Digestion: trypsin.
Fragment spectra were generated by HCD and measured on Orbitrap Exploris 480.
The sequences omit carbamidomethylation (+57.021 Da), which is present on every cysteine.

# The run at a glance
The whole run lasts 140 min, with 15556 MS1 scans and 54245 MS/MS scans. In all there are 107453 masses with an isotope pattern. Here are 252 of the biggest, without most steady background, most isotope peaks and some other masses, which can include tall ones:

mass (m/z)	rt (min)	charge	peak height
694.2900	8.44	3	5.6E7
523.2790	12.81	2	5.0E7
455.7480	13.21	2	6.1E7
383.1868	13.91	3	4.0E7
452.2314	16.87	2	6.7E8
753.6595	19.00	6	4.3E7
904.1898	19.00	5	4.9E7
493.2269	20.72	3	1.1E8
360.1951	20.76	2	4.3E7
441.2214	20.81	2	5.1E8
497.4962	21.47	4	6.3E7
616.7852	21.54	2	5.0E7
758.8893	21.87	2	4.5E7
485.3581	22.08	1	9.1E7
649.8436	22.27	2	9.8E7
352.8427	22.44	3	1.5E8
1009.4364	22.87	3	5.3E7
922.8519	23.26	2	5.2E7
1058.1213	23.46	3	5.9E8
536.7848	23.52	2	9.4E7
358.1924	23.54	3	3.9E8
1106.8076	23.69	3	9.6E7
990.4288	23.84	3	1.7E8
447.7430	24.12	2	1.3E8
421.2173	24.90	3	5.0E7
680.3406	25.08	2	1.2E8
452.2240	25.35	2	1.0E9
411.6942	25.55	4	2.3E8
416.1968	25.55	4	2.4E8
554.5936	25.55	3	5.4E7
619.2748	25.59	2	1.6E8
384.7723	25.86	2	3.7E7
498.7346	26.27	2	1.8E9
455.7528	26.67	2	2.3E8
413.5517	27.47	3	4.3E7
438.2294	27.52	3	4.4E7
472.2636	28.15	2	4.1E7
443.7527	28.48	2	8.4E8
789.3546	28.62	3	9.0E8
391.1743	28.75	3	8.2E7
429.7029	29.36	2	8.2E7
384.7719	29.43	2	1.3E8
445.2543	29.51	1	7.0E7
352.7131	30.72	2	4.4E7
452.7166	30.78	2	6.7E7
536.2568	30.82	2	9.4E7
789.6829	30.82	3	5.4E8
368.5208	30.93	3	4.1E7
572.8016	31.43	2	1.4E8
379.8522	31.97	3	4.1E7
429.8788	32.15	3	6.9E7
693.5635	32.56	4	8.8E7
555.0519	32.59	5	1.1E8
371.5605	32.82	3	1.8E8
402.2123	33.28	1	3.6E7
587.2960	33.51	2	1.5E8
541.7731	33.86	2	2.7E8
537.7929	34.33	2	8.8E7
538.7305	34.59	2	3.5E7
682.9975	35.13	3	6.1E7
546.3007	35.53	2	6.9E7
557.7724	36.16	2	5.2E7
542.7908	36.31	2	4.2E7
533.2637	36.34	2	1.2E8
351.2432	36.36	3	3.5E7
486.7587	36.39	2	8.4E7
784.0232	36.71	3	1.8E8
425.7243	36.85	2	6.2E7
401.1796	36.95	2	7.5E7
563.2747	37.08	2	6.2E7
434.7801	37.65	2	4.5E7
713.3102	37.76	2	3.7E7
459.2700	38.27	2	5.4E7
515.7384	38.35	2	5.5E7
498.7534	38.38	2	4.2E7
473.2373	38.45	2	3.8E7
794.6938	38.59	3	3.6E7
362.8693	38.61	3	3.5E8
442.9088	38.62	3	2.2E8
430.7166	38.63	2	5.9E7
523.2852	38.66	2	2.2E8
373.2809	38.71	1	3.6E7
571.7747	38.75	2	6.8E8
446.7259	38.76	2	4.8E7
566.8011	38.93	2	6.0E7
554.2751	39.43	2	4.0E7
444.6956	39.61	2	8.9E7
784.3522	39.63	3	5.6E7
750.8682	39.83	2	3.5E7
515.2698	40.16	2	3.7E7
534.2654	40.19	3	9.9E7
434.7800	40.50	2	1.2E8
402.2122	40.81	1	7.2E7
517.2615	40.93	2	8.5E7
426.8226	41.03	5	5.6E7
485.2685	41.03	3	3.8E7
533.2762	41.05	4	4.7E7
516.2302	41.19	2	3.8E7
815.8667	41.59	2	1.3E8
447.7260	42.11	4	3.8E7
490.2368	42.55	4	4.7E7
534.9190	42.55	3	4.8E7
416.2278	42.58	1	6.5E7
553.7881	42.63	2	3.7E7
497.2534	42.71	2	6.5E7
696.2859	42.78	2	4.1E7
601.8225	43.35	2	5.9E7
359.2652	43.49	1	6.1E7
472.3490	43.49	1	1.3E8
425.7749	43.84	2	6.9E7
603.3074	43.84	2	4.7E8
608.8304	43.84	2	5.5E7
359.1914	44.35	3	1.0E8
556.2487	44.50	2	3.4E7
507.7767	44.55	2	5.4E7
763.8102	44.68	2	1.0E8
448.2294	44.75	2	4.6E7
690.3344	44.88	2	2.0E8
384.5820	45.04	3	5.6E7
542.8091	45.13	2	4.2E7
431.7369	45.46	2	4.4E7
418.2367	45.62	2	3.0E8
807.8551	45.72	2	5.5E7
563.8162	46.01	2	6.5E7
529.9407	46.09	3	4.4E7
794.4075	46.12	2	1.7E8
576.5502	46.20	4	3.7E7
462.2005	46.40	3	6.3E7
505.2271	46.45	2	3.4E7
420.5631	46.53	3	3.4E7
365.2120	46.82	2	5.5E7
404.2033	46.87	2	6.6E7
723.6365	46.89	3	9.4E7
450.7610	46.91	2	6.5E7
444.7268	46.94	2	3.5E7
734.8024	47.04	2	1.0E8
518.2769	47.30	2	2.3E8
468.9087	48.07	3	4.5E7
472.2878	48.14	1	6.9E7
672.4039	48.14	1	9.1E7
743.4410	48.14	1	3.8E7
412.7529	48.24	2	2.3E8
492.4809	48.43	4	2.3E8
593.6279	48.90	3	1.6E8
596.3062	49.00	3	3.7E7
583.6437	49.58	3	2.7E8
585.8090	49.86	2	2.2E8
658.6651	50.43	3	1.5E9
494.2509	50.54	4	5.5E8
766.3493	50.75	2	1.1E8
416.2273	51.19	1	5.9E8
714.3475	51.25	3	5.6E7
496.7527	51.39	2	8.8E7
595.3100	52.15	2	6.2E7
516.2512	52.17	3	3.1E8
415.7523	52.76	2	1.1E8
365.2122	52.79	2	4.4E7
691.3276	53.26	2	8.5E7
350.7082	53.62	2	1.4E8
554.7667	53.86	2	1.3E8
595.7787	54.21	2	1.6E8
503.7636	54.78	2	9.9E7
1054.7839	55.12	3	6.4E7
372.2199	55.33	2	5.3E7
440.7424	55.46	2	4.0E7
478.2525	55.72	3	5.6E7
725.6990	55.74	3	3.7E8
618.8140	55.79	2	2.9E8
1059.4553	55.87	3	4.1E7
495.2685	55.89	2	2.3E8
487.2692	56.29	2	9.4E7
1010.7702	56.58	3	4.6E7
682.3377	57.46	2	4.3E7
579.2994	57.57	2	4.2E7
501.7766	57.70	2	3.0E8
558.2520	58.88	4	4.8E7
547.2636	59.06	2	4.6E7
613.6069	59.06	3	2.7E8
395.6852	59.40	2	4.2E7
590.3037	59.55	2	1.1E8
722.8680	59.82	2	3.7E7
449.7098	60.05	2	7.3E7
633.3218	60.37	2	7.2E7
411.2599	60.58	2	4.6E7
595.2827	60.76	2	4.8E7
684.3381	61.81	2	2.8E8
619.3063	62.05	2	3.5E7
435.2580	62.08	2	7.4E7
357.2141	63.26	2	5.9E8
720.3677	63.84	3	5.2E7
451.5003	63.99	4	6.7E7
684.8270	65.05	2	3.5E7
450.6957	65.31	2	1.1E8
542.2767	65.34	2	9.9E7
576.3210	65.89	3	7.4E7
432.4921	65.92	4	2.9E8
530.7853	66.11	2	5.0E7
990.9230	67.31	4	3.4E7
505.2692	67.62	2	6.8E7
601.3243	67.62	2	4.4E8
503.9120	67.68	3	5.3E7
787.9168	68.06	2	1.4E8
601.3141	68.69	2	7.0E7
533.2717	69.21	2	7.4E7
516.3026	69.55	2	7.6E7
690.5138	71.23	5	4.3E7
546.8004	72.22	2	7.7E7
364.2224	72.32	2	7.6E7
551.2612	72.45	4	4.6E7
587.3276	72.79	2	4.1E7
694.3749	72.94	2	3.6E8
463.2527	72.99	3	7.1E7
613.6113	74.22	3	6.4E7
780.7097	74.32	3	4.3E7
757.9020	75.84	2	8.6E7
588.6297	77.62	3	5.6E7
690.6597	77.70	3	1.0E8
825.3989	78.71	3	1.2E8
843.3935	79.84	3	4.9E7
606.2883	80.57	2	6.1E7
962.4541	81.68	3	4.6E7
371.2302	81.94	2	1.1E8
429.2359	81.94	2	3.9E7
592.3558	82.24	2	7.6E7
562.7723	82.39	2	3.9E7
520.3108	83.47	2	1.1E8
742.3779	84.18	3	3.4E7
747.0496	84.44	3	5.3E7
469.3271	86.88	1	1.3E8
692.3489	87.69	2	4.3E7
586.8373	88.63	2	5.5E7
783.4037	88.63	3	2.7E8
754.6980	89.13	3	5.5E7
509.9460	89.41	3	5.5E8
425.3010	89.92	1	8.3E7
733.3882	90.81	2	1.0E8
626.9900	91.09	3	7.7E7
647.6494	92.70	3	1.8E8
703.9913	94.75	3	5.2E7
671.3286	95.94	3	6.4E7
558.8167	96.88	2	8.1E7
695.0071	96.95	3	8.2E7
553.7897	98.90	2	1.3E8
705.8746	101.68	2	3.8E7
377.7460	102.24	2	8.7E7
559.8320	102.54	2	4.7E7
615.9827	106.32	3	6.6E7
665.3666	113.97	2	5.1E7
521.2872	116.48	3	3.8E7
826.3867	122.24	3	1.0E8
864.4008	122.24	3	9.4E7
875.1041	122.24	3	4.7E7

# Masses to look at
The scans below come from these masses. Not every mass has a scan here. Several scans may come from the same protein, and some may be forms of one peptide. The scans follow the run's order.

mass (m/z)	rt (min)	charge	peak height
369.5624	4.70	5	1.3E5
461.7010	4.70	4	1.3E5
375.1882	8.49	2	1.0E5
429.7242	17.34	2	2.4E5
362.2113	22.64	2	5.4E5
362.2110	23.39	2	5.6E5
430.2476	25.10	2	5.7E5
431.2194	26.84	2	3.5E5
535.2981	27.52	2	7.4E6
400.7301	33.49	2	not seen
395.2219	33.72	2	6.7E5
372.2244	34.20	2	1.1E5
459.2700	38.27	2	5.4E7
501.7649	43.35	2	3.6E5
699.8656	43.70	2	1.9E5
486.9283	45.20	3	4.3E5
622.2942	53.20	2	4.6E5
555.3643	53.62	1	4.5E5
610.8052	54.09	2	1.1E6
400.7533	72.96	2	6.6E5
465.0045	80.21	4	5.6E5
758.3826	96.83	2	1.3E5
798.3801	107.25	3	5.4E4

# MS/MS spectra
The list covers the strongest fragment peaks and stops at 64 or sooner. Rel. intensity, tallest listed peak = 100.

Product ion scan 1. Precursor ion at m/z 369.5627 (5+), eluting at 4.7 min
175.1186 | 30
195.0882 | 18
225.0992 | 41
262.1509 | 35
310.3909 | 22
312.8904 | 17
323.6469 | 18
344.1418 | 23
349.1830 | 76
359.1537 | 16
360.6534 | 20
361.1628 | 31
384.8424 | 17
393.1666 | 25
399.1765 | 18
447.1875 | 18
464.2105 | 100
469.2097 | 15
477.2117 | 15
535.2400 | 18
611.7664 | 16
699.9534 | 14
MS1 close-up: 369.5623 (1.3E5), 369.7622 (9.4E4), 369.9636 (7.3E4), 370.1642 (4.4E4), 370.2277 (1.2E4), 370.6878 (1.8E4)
Rank 1: SHHEDRAGHGHSADSSR at M+1
Chance of being right: 0.90
Alternative assignments: -
Identified fragments: 175.1186 y1, 195.0882 int GH, 225.0992 b2, 262.1509 y2, 344.1418 b3-H2O, 349.1830 y3, 361.1628 y11(3+), 447.1875 y4-NH3, 464.2105 y4, 477.2117 y9(2+)

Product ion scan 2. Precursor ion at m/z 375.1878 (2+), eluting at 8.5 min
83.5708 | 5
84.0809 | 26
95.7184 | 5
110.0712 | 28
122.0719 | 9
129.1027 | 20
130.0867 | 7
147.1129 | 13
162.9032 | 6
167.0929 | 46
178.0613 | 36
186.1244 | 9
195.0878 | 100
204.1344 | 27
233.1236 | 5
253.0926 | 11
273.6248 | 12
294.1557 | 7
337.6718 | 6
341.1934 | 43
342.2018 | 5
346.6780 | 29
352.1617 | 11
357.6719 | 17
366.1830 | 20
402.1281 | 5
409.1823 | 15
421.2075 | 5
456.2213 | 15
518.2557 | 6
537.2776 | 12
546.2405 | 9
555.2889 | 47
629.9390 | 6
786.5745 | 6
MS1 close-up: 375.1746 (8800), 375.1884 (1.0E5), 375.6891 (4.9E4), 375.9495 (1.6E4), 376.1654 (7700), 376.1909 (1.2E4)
Rank 1: GHVDHGK
Chance of being right: 0.99
Alternative assignments: -
Source protein: Elongation factor Tu (RvY_14174-1, A0A1D1VQE8)
Identified fragments: 84.0809 Imm-K-NH3, 110.0712 Imm-H, 129.1027 y1-H2O, 130.0867 y1-NH3, 147.1129 y1, 167.0929 a2, 186.1244 y2-H2O, 195.0878 b2, 204.1344 y2, 253.0926 int DH, 273.6248 b5(2+), 294.1557 b3, 337.6718 y6-H2O(2+), 341.1934 y3, 346.6780 y6(2+), 352.1617 int HVD, 366.1830 p-H2O(2+), 409.1823 b4, 456.2213 y4, 537.2776 y5-H2O, 546.2405 b5, 555.2889 y5

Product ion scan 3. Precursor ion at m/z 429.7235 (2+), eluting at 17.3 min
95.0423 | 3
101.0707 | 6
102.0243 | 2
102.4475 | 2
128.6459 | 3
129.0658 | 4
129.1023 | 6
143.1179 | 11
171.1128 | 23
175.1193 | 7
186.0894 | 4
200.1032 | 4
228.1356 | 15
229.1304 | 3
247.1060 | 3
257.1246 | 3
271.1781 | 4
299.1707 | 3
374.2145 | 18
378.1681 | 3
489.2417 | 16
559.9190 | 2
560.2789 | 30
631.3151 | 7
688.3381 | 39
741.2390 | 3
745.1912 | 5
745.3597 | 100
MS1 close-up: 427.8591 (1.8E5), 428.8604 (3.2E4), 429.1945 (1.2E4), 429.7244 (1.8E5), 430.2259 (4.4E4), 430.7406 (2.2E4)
Rank 1: LGGAAEGGAR
Chance of being right: 0.99
Alternative assignments: -
Identified fragments: 101.0707 int GA-CO, 129.0658 int GA, 143.1179 a2, 171.1128 b2, 175.1193 y1, 186.0894 int GGA, 200.1032 int GAA, 228.1356 b3, 229.1304 y2-NH3, 257.1246 int GGAA, 271.1781 a4, 299.1707 b4, 489.2417 y5, 560.2789 y6, 631.3151 y7, 688.3381 y8, 745.3597 y9

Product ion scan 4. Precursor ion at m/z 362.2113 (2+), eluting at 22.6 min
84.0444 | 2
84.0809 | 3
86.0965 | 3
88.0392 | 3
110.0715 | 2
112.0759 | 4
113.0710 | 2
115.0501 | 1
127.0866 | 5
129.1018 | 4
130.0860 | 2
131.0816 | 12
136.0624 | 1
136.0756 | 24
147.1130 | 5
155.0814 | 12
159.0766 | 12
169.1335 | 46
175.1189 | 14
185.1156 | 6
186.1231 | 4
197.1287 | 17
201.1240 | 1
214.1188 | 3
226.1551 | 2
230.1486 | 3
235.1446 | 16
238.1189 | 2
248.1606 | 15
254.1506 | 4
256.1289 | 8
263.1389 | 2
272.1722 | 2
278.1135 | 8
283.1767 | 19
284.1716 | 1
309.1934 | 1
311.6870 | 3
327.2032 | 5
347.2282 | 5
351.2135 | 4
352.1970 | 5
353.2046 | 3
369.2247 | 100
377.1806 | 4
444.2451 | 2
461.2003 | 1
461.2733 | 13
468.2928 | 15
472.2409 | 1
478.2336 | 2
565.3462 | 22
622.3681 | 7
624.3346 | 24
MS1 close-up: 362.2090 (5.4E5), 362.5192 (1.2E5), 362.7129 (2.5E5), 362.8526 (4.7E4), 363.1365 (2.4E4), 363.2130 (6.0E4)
Rank 1: SAPVPPR
Chance of being right: 0.98
Alternative assignments: -
Identified fragments: 131.0816 a2, 159.0766 b2, 169.1335 int PV-CO, 175.1189 y1, 197.1287 int PV, 238.1189 b3-H2O, 256.1289 b3, 272.1722 y2, 283.1767 y5(2+), 351.2135 y3-H2O, 352.1970 y3-NH3, 353.2046 p-H2O(2+), 369.2247 y3, 468.2928 y4, 565.3462 y5

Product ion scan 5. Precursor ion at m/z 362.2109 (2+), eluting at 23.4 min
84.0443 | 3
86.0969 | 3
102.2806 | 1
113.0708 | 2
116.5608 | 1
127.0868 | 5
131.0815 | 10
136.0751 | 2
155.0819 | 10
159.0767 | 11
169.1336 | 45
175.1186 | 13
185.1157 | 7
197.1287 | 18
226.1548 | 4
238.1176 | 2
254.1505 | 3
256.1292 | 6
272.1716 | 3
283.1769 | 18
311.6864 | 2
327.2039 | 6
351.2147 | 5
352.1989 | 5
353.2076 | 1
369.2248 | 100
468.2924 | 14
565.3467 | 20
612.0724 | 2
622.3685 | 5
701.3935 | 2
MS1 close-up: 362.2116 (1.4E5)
The same precursor as scan 4. Shared peaks include scan 4's b2, b3, y1, y2, y3, y4, y5 and y5(2+).
Rank 1: SAPVPPR
Chance of being right: 0.99
Alternative assignments: -
Identified fragments: 131.0815 a2, 159.0767 b2, 169.1336 int PV-CO, 175.1186 y1, 197.1287 int PV, 238.1176 b3-H2O, 256.1292 b3, 272.1716 y2, 283.1769 y5(2+), 351.2147 y3-H2O, 352.1989 y3-NH3, 353.2076 p-H2O(2+), 369.2248 y3, 468.2924 y4, 565.3467 y5

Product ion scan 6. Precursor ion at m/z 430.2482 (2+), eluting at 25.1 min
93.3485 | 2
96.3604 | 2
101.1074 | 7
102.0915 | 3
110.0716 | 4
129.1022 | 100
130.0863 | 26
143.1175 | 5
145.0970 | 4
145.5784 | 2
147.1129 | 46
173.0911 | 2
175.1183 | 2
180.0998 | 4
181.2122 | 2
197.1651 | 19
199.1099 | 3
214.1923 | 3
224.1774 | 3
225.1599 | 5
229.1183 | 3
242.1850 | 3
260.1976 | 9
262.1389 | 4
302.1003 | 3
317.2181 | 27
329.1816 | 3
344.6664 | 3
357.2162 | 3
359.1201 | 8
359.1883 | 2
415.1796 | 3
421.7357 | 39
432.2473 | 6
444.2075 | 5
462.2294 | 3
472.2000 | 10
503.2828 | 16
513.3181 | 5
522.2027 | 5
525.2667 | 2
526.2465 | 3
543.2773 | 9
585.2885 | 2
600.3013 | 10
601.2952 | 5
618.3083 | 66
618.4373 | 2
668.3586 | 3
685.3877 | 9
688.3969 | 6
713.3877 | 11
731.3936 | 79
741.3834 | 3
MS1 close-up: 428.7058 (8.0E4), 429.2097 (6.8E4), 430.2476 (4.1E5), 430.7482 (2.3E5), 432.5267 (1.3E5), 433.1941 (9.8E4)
Rank 1: IKDEGGLK
Chance of being right: 0.65
Alternative assignments: LKDALGDK 0.15; KIDEGGLK 0.10
Identified fragments (best match): 101.1074 Imm-K, 129.1022 y1-H2O, 130.0863 y1-NH3, 147.1129 y1, 214.1923 a2, 224.1774 b2-H2O, 225.1599 b2-NH3, 242.1850 b2, 260.1976 y2, 302.1003 int DEG, 317.2181 y3, 357.2162 b3, 359.1201 int DEGG, 421.7357 p-NH3(2+), 503.2828 y5, 525.2667 b5-H2O, 526.2465 b5-NH3, 543.2773 b5, 600.3013 b6, 618.3083 y6, 685.3877 a7, 713.3877 b7

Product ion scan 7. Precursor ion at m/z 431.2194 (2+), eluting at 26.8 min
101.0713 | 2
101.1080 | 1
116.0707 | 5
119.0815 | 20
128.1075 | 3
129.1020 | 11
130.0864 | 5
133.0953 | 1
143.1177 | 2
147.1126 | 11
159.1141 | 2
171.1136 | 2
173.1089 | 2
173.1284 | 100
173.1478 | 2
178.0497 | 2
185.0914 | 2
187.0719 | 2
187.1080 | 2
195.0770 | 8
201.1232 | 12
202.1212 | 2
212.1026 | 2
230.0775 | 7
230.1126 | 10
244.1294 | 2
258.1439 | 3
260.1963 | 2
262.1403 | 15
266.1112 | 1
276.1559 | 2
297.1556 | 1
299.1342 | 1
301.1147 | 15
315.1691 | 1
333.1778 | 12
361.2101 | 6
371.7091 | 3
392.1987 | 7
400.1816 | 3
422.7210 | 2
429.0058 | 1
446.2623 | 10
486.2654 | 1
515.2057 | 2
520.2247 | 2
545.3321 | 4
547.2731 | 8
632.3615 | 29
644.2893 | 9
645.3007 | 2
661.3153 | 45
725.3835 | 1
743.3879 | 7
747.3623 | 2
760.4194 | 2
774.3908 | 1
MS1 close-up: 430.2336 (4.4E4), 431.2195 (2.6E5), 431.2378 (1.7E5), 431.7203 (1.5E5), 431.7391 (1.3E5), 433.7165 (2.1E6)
Rank 1: SLNDVGEK
Chance of being right: 0.80
Alternative assignments: SLEAQADK 0.05; something unlisted 0.15
Identified fragments (best match): 101.1080 Imm-K, 129.1020 y1-H2O, 130.0864 y1-NH3, 147.1126 y1, 173.1284 a2, 187.0719 int GE, 201.1232 b2, 230.0775 int ND, 258.1439 y2-H2O, 276.1559 y2, 297.1556 b3-H2O, 315.1691 b3, 333.1778 y3, 547.2731 y5, 644.2893 y6-NH3, 661.3153 y6, 774.3908 y7

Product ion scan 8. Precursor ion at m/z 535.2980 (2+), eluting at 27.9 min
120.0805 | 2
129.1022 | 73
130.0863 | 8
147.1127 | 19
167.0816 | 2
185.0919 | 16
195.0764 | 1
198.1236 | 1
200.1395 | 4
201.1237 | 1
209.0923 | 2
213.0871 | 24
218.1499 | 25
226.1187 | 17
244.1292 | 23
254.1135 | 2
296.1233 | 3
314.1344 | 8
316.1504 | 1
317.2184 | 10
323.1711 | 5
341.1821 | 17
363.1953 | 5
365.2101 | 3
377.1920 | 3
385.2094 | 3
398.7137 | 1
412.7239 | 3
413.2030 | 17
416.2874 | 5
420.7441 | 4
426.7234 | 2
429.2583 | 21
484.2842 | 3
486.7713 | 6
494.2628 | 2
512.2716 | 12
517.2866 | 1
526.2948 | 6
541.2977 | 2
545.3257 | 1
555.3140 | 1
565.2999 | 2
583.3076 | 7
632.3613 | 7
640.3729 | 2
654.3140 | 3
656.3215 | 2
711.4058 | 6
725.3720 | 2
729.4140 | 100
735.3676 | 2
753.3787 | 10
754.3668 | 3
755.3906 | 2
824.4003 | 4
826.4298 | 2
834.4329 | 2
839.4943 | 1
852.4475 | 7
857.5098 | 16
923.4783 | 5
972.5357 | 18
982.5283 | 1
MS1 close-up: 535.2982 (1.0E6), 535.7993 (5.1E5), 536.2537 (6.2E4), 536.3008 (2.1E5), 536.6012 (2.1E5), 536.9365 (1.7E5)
Rank 1: unassigned

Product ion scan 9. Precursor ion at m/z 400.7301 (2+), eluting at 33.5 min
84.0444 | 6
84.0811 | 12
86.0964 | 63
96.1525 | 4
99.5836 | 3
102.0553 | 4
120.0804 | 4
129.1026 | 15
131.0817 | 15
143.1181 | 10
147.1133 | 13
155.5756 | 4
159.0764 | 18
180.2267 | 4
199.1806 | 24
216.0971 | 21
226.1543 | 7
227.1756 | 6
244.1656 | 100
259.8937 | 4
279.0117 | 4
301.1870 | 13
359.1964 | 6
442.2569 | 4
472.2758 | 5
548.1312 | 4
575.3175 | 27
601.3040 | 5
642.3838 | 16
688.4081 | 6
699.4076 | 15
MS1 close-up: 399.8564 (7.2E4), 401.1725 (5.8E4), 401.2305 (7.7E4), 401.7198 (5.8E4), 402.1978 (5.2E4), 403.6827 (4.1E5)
Rank 1: TGGIIDPK
Chance of being right: 0.90
Alternative assignments: TGGLIDPK 0.10
Identified fragments (best match): 84.0811 Imm-K-NH3, 86.0964 Imm-L/I, 129.1026 y1-H2O, 131.0817 a2, 147.1133 y1, 159.0764 b2, 199.1806 int II-CO, 216.0971 b3, 226.1543 y2-H2O, 227.1756 int II, 244.1656 y2, 359.1964 y3, 472.2758 y4, 642.3838 y6, 699.4076 y7

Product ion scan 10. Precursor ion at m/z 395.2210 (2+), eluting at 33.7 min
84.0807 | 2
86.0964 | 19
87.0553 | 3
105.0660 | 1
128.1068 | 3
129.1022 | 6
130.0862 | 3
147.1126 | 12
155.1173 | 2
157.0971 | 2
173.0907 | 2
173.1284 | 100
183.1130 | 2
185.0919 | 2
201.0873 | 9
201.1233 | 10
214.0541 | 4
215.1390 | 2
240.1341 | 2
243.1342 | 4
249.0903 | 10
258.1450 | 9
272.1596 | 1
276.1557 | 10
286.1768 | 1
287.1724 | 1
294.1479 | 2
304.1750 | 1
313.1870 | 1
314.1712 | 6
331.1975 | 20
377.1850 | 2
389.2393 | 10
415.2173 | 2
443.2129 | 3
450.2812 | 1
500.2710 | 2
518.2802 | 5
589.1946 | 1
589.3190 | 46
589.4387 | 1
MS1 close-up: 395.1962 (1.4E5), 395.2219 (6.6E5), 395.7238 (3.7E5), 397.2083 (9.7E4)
Rank 1: SLAEIEK
Chance of being right: 0.45
Alternative assignments: SLAELEK 0.45
Identified fragments (best match): 84.0807 Imm-K-NH3, 86.0964 Imm-L/I, 129.1022 y1-H2O, 130.0862 y1-NH3, 147.1126 y1, 173.0907 int AE-CO, 173.1284 a2, 183.1130 b2-H2O, 201.0873 int AE, 201.1233 b2, 215.1390 int EI-CO, 243.1342 int EI, 258.1450 y2-H2O, 272.1596 b3, 276.1557 y2, 314.1712 int LAE, 389.2393 y3, 443.2129 int AEIE, 500.2710 y4-H2O, 518.2802 y4, 589.3190 y5

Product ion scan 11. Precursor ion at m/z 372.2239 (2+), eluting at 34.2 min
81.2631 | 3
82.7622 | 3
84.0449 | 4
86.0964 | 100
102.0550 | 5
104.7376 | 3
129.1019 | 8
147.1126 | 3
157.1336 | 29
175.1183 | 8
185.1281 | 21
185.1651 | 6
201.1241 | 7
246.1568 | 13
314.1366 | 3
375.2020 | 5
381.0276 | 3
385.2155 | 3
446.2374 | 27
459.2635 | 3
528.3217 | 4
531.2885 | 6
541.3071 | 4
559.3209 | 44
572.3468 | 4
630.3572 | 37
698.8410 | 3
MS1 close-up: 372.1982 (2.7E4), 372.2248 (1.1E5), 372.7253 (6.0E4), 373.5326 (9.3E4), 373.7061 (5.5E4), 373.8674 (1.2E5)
Rank 1: LALAEAR
Chance of being right: 0.95
Alternative assignments: -
Identified fragments: 84.0449 Imm-E-H2O, 86.0964 Imm-L/I, 102.0550 Imm-E, 157.1336 a2, 175.1183 y1, 185.1281 b2, 246.1568 y2, 375.2020 y3, 446.2374 y4, 541.3071 y5-H2O, 559.3209 y5, 630.3572 y6

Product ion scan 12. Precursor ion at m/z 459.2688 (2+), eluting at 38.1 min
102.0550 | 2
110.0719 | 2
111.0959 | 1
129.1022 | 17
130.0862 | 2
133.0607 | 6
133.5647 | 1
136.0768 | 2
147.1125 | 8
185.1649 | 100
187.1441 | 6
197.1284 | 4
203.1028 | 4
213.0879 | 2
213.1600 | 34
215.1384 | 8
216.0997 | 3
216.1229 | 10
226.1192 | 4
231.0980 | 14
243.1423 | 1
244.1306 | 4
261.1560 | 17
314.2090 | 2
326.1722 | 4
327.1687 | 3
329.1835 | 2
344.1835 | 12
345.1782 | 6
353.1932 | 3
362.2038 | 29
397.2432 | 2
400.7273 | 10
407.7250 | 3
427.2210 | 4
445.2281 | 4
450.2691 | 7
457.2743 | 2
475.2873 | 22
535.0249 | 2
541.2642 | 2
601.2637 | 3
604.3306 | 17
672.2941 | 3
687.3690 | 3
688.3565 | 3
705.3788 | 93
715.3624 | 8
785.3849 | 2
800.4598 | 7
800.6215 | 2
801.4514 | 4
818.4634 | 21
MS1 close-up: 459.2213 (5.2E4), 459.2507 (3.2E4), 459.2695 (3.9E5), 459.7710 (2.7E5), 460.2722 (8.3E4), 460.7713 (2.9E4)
Rank 1: VLTEITNK
Chance of being right: 0.90
Alternative assignments: -
Identified fragments: 102.0550 Imm-E, 129.1022 y1-H2O, 130.0862 y1-NH3, 147.1125 y1, 185.1649 a2, 187.1441 int LT-CO, 197.1284 int LT-H2O, 203.1028 int TE-CO, 213.0879 int TE-H2O, 213.1600 b2, 215.1384 int LT, 216.0997 int TN, 231.0980 int TE, 244.1306 y2-NH3, 261.1560 y2, 314.2090 b3, 329.1835 int ITN, 344.1835 y6-H2O(2+), 345.1782 y3-NH3, 353.1932 y6(2+), 362.2038 y3, 400.7273 y7-H2O(2+), 445.2281 int TEIT, 457.2743 y4-H2O, 475.2873 y4, 604.3306 y5, 687.3690 y6-H2O, 688.3565 y6-NH3, 705.3788 y6, 800.4598 y7-H2O, 818.4634 y7

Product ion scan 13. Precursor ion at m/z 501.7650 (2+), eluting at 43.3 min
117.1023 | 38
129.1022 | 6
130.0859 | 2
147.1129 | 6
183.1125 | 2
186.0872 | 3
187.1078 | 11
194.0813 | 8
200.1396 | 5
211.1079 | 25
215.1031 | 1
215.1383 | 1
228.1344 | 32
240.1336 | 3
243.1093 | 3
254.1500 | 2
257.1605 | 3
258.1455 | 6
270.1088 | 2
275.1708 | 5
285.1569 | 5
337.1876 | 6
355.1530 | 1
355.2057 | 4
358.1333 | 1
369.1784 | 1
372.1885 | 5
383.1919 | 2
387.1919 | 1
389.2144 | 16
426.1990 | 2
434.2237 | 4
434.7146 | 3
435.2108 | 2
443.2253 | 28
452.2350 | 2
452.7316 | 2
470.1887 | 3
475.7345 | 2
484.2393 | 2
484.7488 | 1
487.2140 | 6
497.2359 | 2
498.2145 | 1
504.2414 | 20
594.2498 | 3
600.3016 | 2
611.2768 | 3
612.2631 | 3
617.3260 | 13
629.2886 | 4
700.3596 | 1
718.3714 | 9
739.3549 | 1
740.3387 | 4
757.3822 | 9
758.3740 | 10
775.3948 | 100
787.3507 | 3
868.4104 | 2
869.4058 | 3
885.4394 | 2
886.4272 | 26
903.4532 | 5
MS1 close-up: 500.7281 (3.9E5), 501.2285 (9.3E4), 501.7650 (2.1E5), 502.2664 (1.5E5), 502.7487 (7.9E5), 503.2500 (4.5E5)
Rank 1: NIGLESNQK
Chance of being right: 0.80
Alternative assignments: something unlisted 0.20
Identified fragments: 129.1022 y1-H2O, 130.0859 y1-NH3, 147.1129 y1, 200.1396 a2, 211.1079 b2-NH3, 228.1344 b2, 243.1093 int NQ, 257.1605 a3, 258.1455 y2-NH3, 275.1708 y2, 285.1569 b3, 372.1885 y3-NH3, 389.2144 y3, 700.3596 y6-H2O, 718.3714 y6, 757.3822 y7-H2O, 758.3740 y7-NH3, 775.3948 y7

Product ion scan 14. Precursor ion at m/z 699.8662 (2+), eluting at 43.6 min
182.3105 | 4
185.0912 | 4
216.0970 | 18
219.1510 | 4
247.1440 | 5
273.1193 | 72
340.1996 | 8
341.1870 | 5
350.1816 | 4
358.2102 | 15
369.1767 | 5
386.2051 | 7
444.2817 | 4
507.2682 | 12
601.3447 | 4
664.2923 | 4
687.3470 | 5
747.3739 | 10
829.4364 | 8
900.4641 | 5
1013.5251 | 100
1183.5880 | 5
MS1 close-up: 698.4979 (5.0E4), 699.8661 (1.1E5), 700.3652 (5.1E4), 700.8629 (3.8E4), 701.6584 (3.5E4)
Rank 1: QGSILYSMLTSAK
Chance of being right: 0.75
Alternative assignments: something unlisted 0.25
Identified fragments: 273.1193 b3, 358.2102 a4, 369.1767 b4-NH3, 386.2051 b4, 507.2682 y9(2+), 900.4641 y8, 1013.5251 y9

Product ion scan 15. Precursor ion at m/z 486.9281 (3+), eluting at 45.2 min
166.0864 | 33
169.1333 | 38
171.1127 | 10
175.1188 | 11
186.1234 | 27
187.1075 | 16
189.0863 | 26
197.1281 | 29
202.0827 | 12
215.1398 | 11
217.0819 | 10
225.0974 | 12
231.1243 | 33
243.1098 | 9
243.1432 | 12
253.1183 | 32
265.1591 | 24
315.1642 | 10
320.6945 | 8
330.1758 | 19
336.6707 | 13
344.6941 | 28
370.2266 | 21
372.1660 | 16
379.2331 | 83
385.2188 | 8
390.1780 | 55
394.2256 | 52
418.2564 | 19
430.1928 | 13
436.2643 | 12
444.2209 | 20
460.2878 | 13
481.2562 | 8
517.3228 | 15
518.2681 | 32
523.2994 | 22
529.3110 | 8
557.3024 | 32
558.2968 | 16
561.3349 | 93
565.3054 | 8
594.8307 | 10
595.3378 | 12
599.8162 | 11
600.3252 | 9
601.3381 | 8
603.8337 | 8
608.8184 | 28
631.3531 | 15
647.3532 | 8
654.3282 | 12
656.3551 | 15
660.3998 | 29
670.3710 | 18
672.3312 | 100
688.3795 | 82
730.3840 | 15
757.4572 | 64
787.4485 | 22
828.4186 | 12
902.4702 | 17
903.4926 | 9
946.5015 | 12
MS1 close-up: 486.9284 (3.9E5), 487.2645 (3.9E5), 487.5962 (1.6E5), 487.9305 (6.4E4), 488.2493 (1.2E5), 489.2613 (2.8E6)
Rank 1: no confident match

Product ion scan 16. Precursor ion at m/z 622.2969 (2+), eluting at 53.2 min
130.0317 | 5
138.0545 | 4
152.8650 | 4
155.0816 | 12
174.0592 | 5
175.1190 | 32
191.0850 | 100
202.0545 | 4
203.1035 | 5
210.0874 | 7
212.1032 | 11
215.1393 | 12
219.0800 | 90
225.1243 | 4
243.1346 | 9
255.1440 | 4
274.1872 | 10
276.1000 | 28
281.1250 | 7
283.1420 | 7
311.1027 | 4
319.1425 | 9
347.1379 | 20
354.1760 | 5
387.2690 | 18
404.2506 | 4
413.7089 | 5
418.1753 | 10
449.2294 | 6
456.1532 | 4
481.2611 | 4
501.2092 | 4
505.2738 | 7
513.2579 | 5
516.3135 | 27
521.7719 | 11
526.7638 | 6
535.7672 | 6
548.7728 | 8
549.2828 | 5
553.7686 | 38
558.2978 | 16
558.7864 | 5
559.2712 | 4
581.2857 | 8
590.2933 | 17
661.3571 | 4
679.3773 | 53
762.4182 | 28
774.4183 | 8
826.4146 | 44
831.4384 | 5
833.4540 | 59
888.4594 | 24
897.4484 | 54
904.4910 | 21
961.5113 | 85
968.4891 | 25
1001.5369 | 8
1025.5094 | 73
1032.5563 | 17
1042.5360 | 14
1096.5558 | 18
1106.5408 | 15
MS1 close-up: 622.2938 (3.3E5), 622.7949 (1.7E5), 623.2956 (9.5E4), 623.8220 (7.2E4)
Rank 1: M[Oxidation]AGAAM[Oxidation]YELVR
Chance of being right: 0.99
Alternative assignments: -
Source protein: H(+)-transporting two-sector ATPase (RvY_05477-1, A0A1D1UVQ6)
Identified fragments: 155.0816 b2-CH4SO, 175.1190 y1, 191.0850 a2, 212.1032 b3-CH4SO, 215.1393 int EL-CO, 219.0800 b2, 225.1243 int EL-H2O, 243.1346 int EL, 274.1872 y2, 276.1000 b3, 283.1420 b4-CH4SO, 319.1425 a4, 347.1379 b4, 354.1760 b5-CH4SO, 387.2690 y3, 413.7089 y6(2+), 418.1753 b5, 449.2294 y7(2+), 481.2611 y9-CH4SO(2+), 501.2092 b6-CH4SO, 513.2579 y9(2+), 516.3135 y4, 548.7728 y10(2+), 590.2933 p-CH4SO(2+), 679.3773 y5, 762.4182 y6-CH4SO, 826.4146 y6, 833.4540 y7-CH4SO, 897.4484 y7, 904.4910 y8-CH4SO, 961.5113 y9-CH4SO, 968.4891 y8, 1025.5094 y9

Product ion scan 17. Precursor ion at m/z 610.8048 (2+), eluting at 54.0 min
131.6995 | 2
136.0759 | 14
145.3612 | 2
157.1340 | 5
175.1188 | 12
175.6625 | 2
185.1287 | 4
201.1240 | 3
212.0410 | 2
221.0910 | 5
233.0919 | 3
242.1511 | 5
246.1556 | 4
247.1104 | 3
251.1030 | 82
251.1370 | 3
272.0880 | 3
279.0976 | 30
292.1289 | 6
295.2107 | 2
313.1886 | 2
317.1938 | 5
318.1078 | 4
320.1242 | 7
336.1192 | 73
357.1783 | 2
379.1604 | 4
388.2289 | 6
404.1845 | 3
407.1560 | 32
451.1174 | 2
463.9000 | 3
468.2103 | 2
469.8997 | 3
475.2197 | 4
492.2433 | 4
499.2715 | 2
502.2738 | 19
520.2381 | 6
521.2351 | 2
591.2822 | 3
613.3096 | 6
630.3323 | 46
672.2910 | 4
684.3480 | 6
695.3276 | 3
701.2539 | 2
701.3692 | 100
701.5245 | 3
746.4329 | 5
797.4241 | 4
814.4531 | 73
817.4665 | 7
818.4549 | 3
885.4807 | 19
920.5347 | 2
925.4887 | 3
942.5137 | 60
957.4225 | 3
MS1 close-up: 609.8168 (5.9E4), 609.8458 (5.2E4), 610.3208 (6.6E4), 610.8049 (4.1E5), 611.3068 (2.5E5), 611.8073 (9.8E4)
Rank 1: TSM[Oxidation]ALLFEHR
Chance of being right: 0.55
Alternative assignments: something unlisted 0.45
Identified fragments: 157.1340 int AL-CO, 175.1188 y1, 185.1287 int AL, 318.1078 b3-H2O, 336.1192 b3, 379.1604 a4, 407.1560 b4, 492.2433 a5, 520.2381 b5, 684.3480 y5-NH3, 701.3692 y5, 797.4241 y6-NH3, 814.4531 y6, 885.4807 y7

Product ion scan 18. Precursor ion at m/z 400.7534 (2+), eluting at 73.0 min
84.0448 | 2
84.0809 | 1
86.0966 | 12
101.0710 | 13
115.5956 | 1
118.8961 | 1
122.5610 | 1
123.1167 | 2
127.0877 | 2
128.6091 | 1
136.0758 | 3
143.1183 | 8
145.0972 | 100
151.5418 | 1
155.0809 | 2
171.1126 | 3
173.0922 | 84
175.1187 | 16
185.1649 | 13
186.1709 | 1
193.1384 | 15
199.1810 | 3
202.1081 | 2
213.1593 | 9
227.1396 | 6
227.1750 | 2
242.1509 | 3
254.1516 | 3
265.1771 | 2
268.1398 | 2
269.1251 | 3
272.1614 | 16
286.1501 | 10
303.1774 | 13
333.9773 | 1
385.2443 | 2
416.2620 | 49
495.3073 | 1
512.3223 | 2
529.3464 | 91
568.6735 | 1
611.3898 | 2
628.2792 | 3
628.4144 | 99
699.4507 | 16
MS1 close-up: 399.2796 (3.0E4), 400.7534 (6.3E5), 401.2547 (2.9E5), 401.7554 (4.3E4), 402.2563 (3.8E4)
Rank 1: ATVILQR
Chance of being right: 0.98
Alternative assignments: -
Identified fragments: 84.0448 Imm-Q-NH3, 86.0966 Imm-L/I, 101.0710 Imm-Q, 145.0972 a2, 155.0809 b2-H2O, 173.0922 b2, 175.1187 y1, 185.1649 int VI-CO, 199.1810 int IL-CO, 213.1593 int VI, 227.1750 int IL, 242.1509 int LQ, 254.1516 b3-H2O, 265.1771 y4(2+), 272.1614 b3, 286.1501 y2-NH3, 303.1774 y2, 385.2443 b4, 416.2620 y3, 512.3223 y4-NH3, 529.3464 y4, 611.3898 y5-NH3, 628.4144 y5

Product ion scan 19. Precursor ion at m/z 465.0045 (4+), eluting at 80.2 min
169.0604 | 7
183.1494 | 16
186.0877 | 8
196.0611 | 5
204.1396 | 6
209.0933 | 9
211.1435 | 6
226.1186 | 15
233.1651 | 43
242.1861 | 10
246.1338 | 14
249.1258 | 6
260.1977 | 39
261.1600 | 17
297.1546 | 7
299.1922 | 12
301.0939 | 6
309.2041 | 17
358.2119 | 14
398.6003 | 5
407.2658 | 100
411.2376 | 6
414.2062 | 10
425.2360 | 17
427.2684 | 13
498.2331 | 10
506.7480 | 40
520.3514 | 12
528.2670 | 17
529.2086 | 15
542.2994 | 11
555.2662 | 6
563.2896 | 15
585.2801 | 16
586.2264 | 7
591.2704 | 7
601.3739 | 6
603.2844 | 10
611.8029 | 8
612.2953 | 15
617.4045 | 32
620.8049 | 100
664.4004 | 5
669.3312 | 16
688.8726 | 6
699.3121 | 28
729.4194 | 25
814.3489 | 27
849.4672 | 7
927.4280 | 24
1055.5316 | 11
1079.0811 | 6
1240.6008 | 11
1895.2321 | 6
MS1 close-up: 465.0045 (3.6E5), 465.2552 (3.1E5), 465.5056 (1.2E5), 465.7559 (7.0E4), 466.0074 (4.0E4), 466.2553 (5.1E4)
Rank 1: VPPLIPKTDSDPEHRR
Chance of being right: 0.25
Alternative assignments: ICIKGSNGKDYTFLLK 0.20; something unlisted 0.55
Identified fragments (best match): 407.2658 b4, 414.2062 y10(3+), 520.3514 b5, 611.8029 y10-H2O(2+), 612.2953 y10-NH3(2+), 617.4045 b6, 620.8049 y10(2+), 669.3312 y11(2+), 1240.6008 y10

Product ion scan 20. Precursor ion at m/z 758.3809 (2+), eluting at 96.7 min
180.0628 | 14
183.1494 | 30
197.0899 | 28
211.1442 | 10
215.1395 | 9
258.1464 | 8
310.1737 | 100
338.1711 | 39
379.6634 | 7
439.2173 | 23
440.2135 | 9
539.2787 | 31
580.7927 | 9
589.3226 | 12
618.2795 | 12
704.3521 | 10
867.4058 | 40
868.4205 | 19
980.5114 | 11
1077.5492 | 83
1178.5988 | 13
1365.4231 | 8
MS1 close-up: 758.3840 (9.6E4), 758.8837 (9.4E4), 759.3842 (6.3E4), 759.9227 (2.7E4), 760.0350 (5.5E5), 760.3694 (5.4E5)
Rank 1: KEKDFQGMLEYK
Chance of being right: 0.90
Alternative assignments: -
Identified fragments: 258.1464 b2, 310.1737 y2, 439.2173 y3, 539.2787 b9(2+), 868.4205 y7, 1077.5492 b9

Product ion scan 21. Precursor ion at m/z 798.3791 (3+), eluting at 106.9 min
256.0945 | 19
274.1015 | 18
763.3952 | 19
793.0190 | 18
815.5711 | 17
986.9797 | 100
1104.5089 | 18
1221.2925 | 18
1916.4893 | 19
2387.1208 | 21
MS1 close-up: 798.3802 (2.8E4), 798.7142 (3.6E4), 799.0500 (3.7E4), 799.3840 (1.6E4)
Rank 1: CFLQRLSLENCHLTEANCK
Chance of being right: 0.30
Alternative assignments: something unlisted 0.70
Identified fragments: 986.9797 b16(2+)

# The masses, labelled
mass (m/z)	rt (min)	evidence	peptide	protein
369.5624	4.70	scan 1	SHHEDRAGHGHSADSSR at M+1	-
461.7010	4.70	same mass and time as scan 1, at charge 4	SHHEDRAGHGHSADSSR at M+1	-
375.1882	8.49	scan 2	GHVDHGK	Elongation factor Tu (A0A1D1VQE8)
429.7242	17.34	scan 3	LGGAAEGGAR	-
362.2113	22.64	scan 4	SAPVPPR	-
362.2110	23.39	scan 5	SAPVPPR	-
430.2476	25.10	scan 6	IKDEGGLK (uncertain)	-
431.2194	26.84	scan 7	SLNDVGEK (uncertain)	-
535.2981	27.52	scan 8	unassigned	-
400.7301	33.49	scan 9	TGGIIDPK	-
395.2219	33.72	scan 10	SLAEIEK (I or L uncertain)	-
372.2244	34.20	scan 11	LALAEAR	-
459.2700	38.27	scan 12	VLTEITNK	-
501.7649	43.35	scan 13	NIGLESNQK (uncertain)	-
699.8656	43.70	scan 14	QGSILYSMLTSAK (uncertain)	-
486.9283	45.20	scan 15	unassigned	-
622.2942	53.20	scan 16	M[Oxidation]AGAAM[Oxidation]YELVR	H(+)-transporting two-sector ATPase (A0A1D1UVQ6)
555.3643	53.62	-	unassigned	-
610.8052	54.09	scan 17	TSM[Oxidation]ALLFEHR (uncertain)	-
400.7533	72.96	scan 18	ATVILQR	-
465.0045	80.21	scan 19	VPPLIPKTDSDPEHRR (only a guess)	-
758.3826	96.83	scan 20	KEKDFQGMLEYK	-
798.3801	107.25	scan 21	CFLQRLSLENCHLTEANCK (only a guess)	-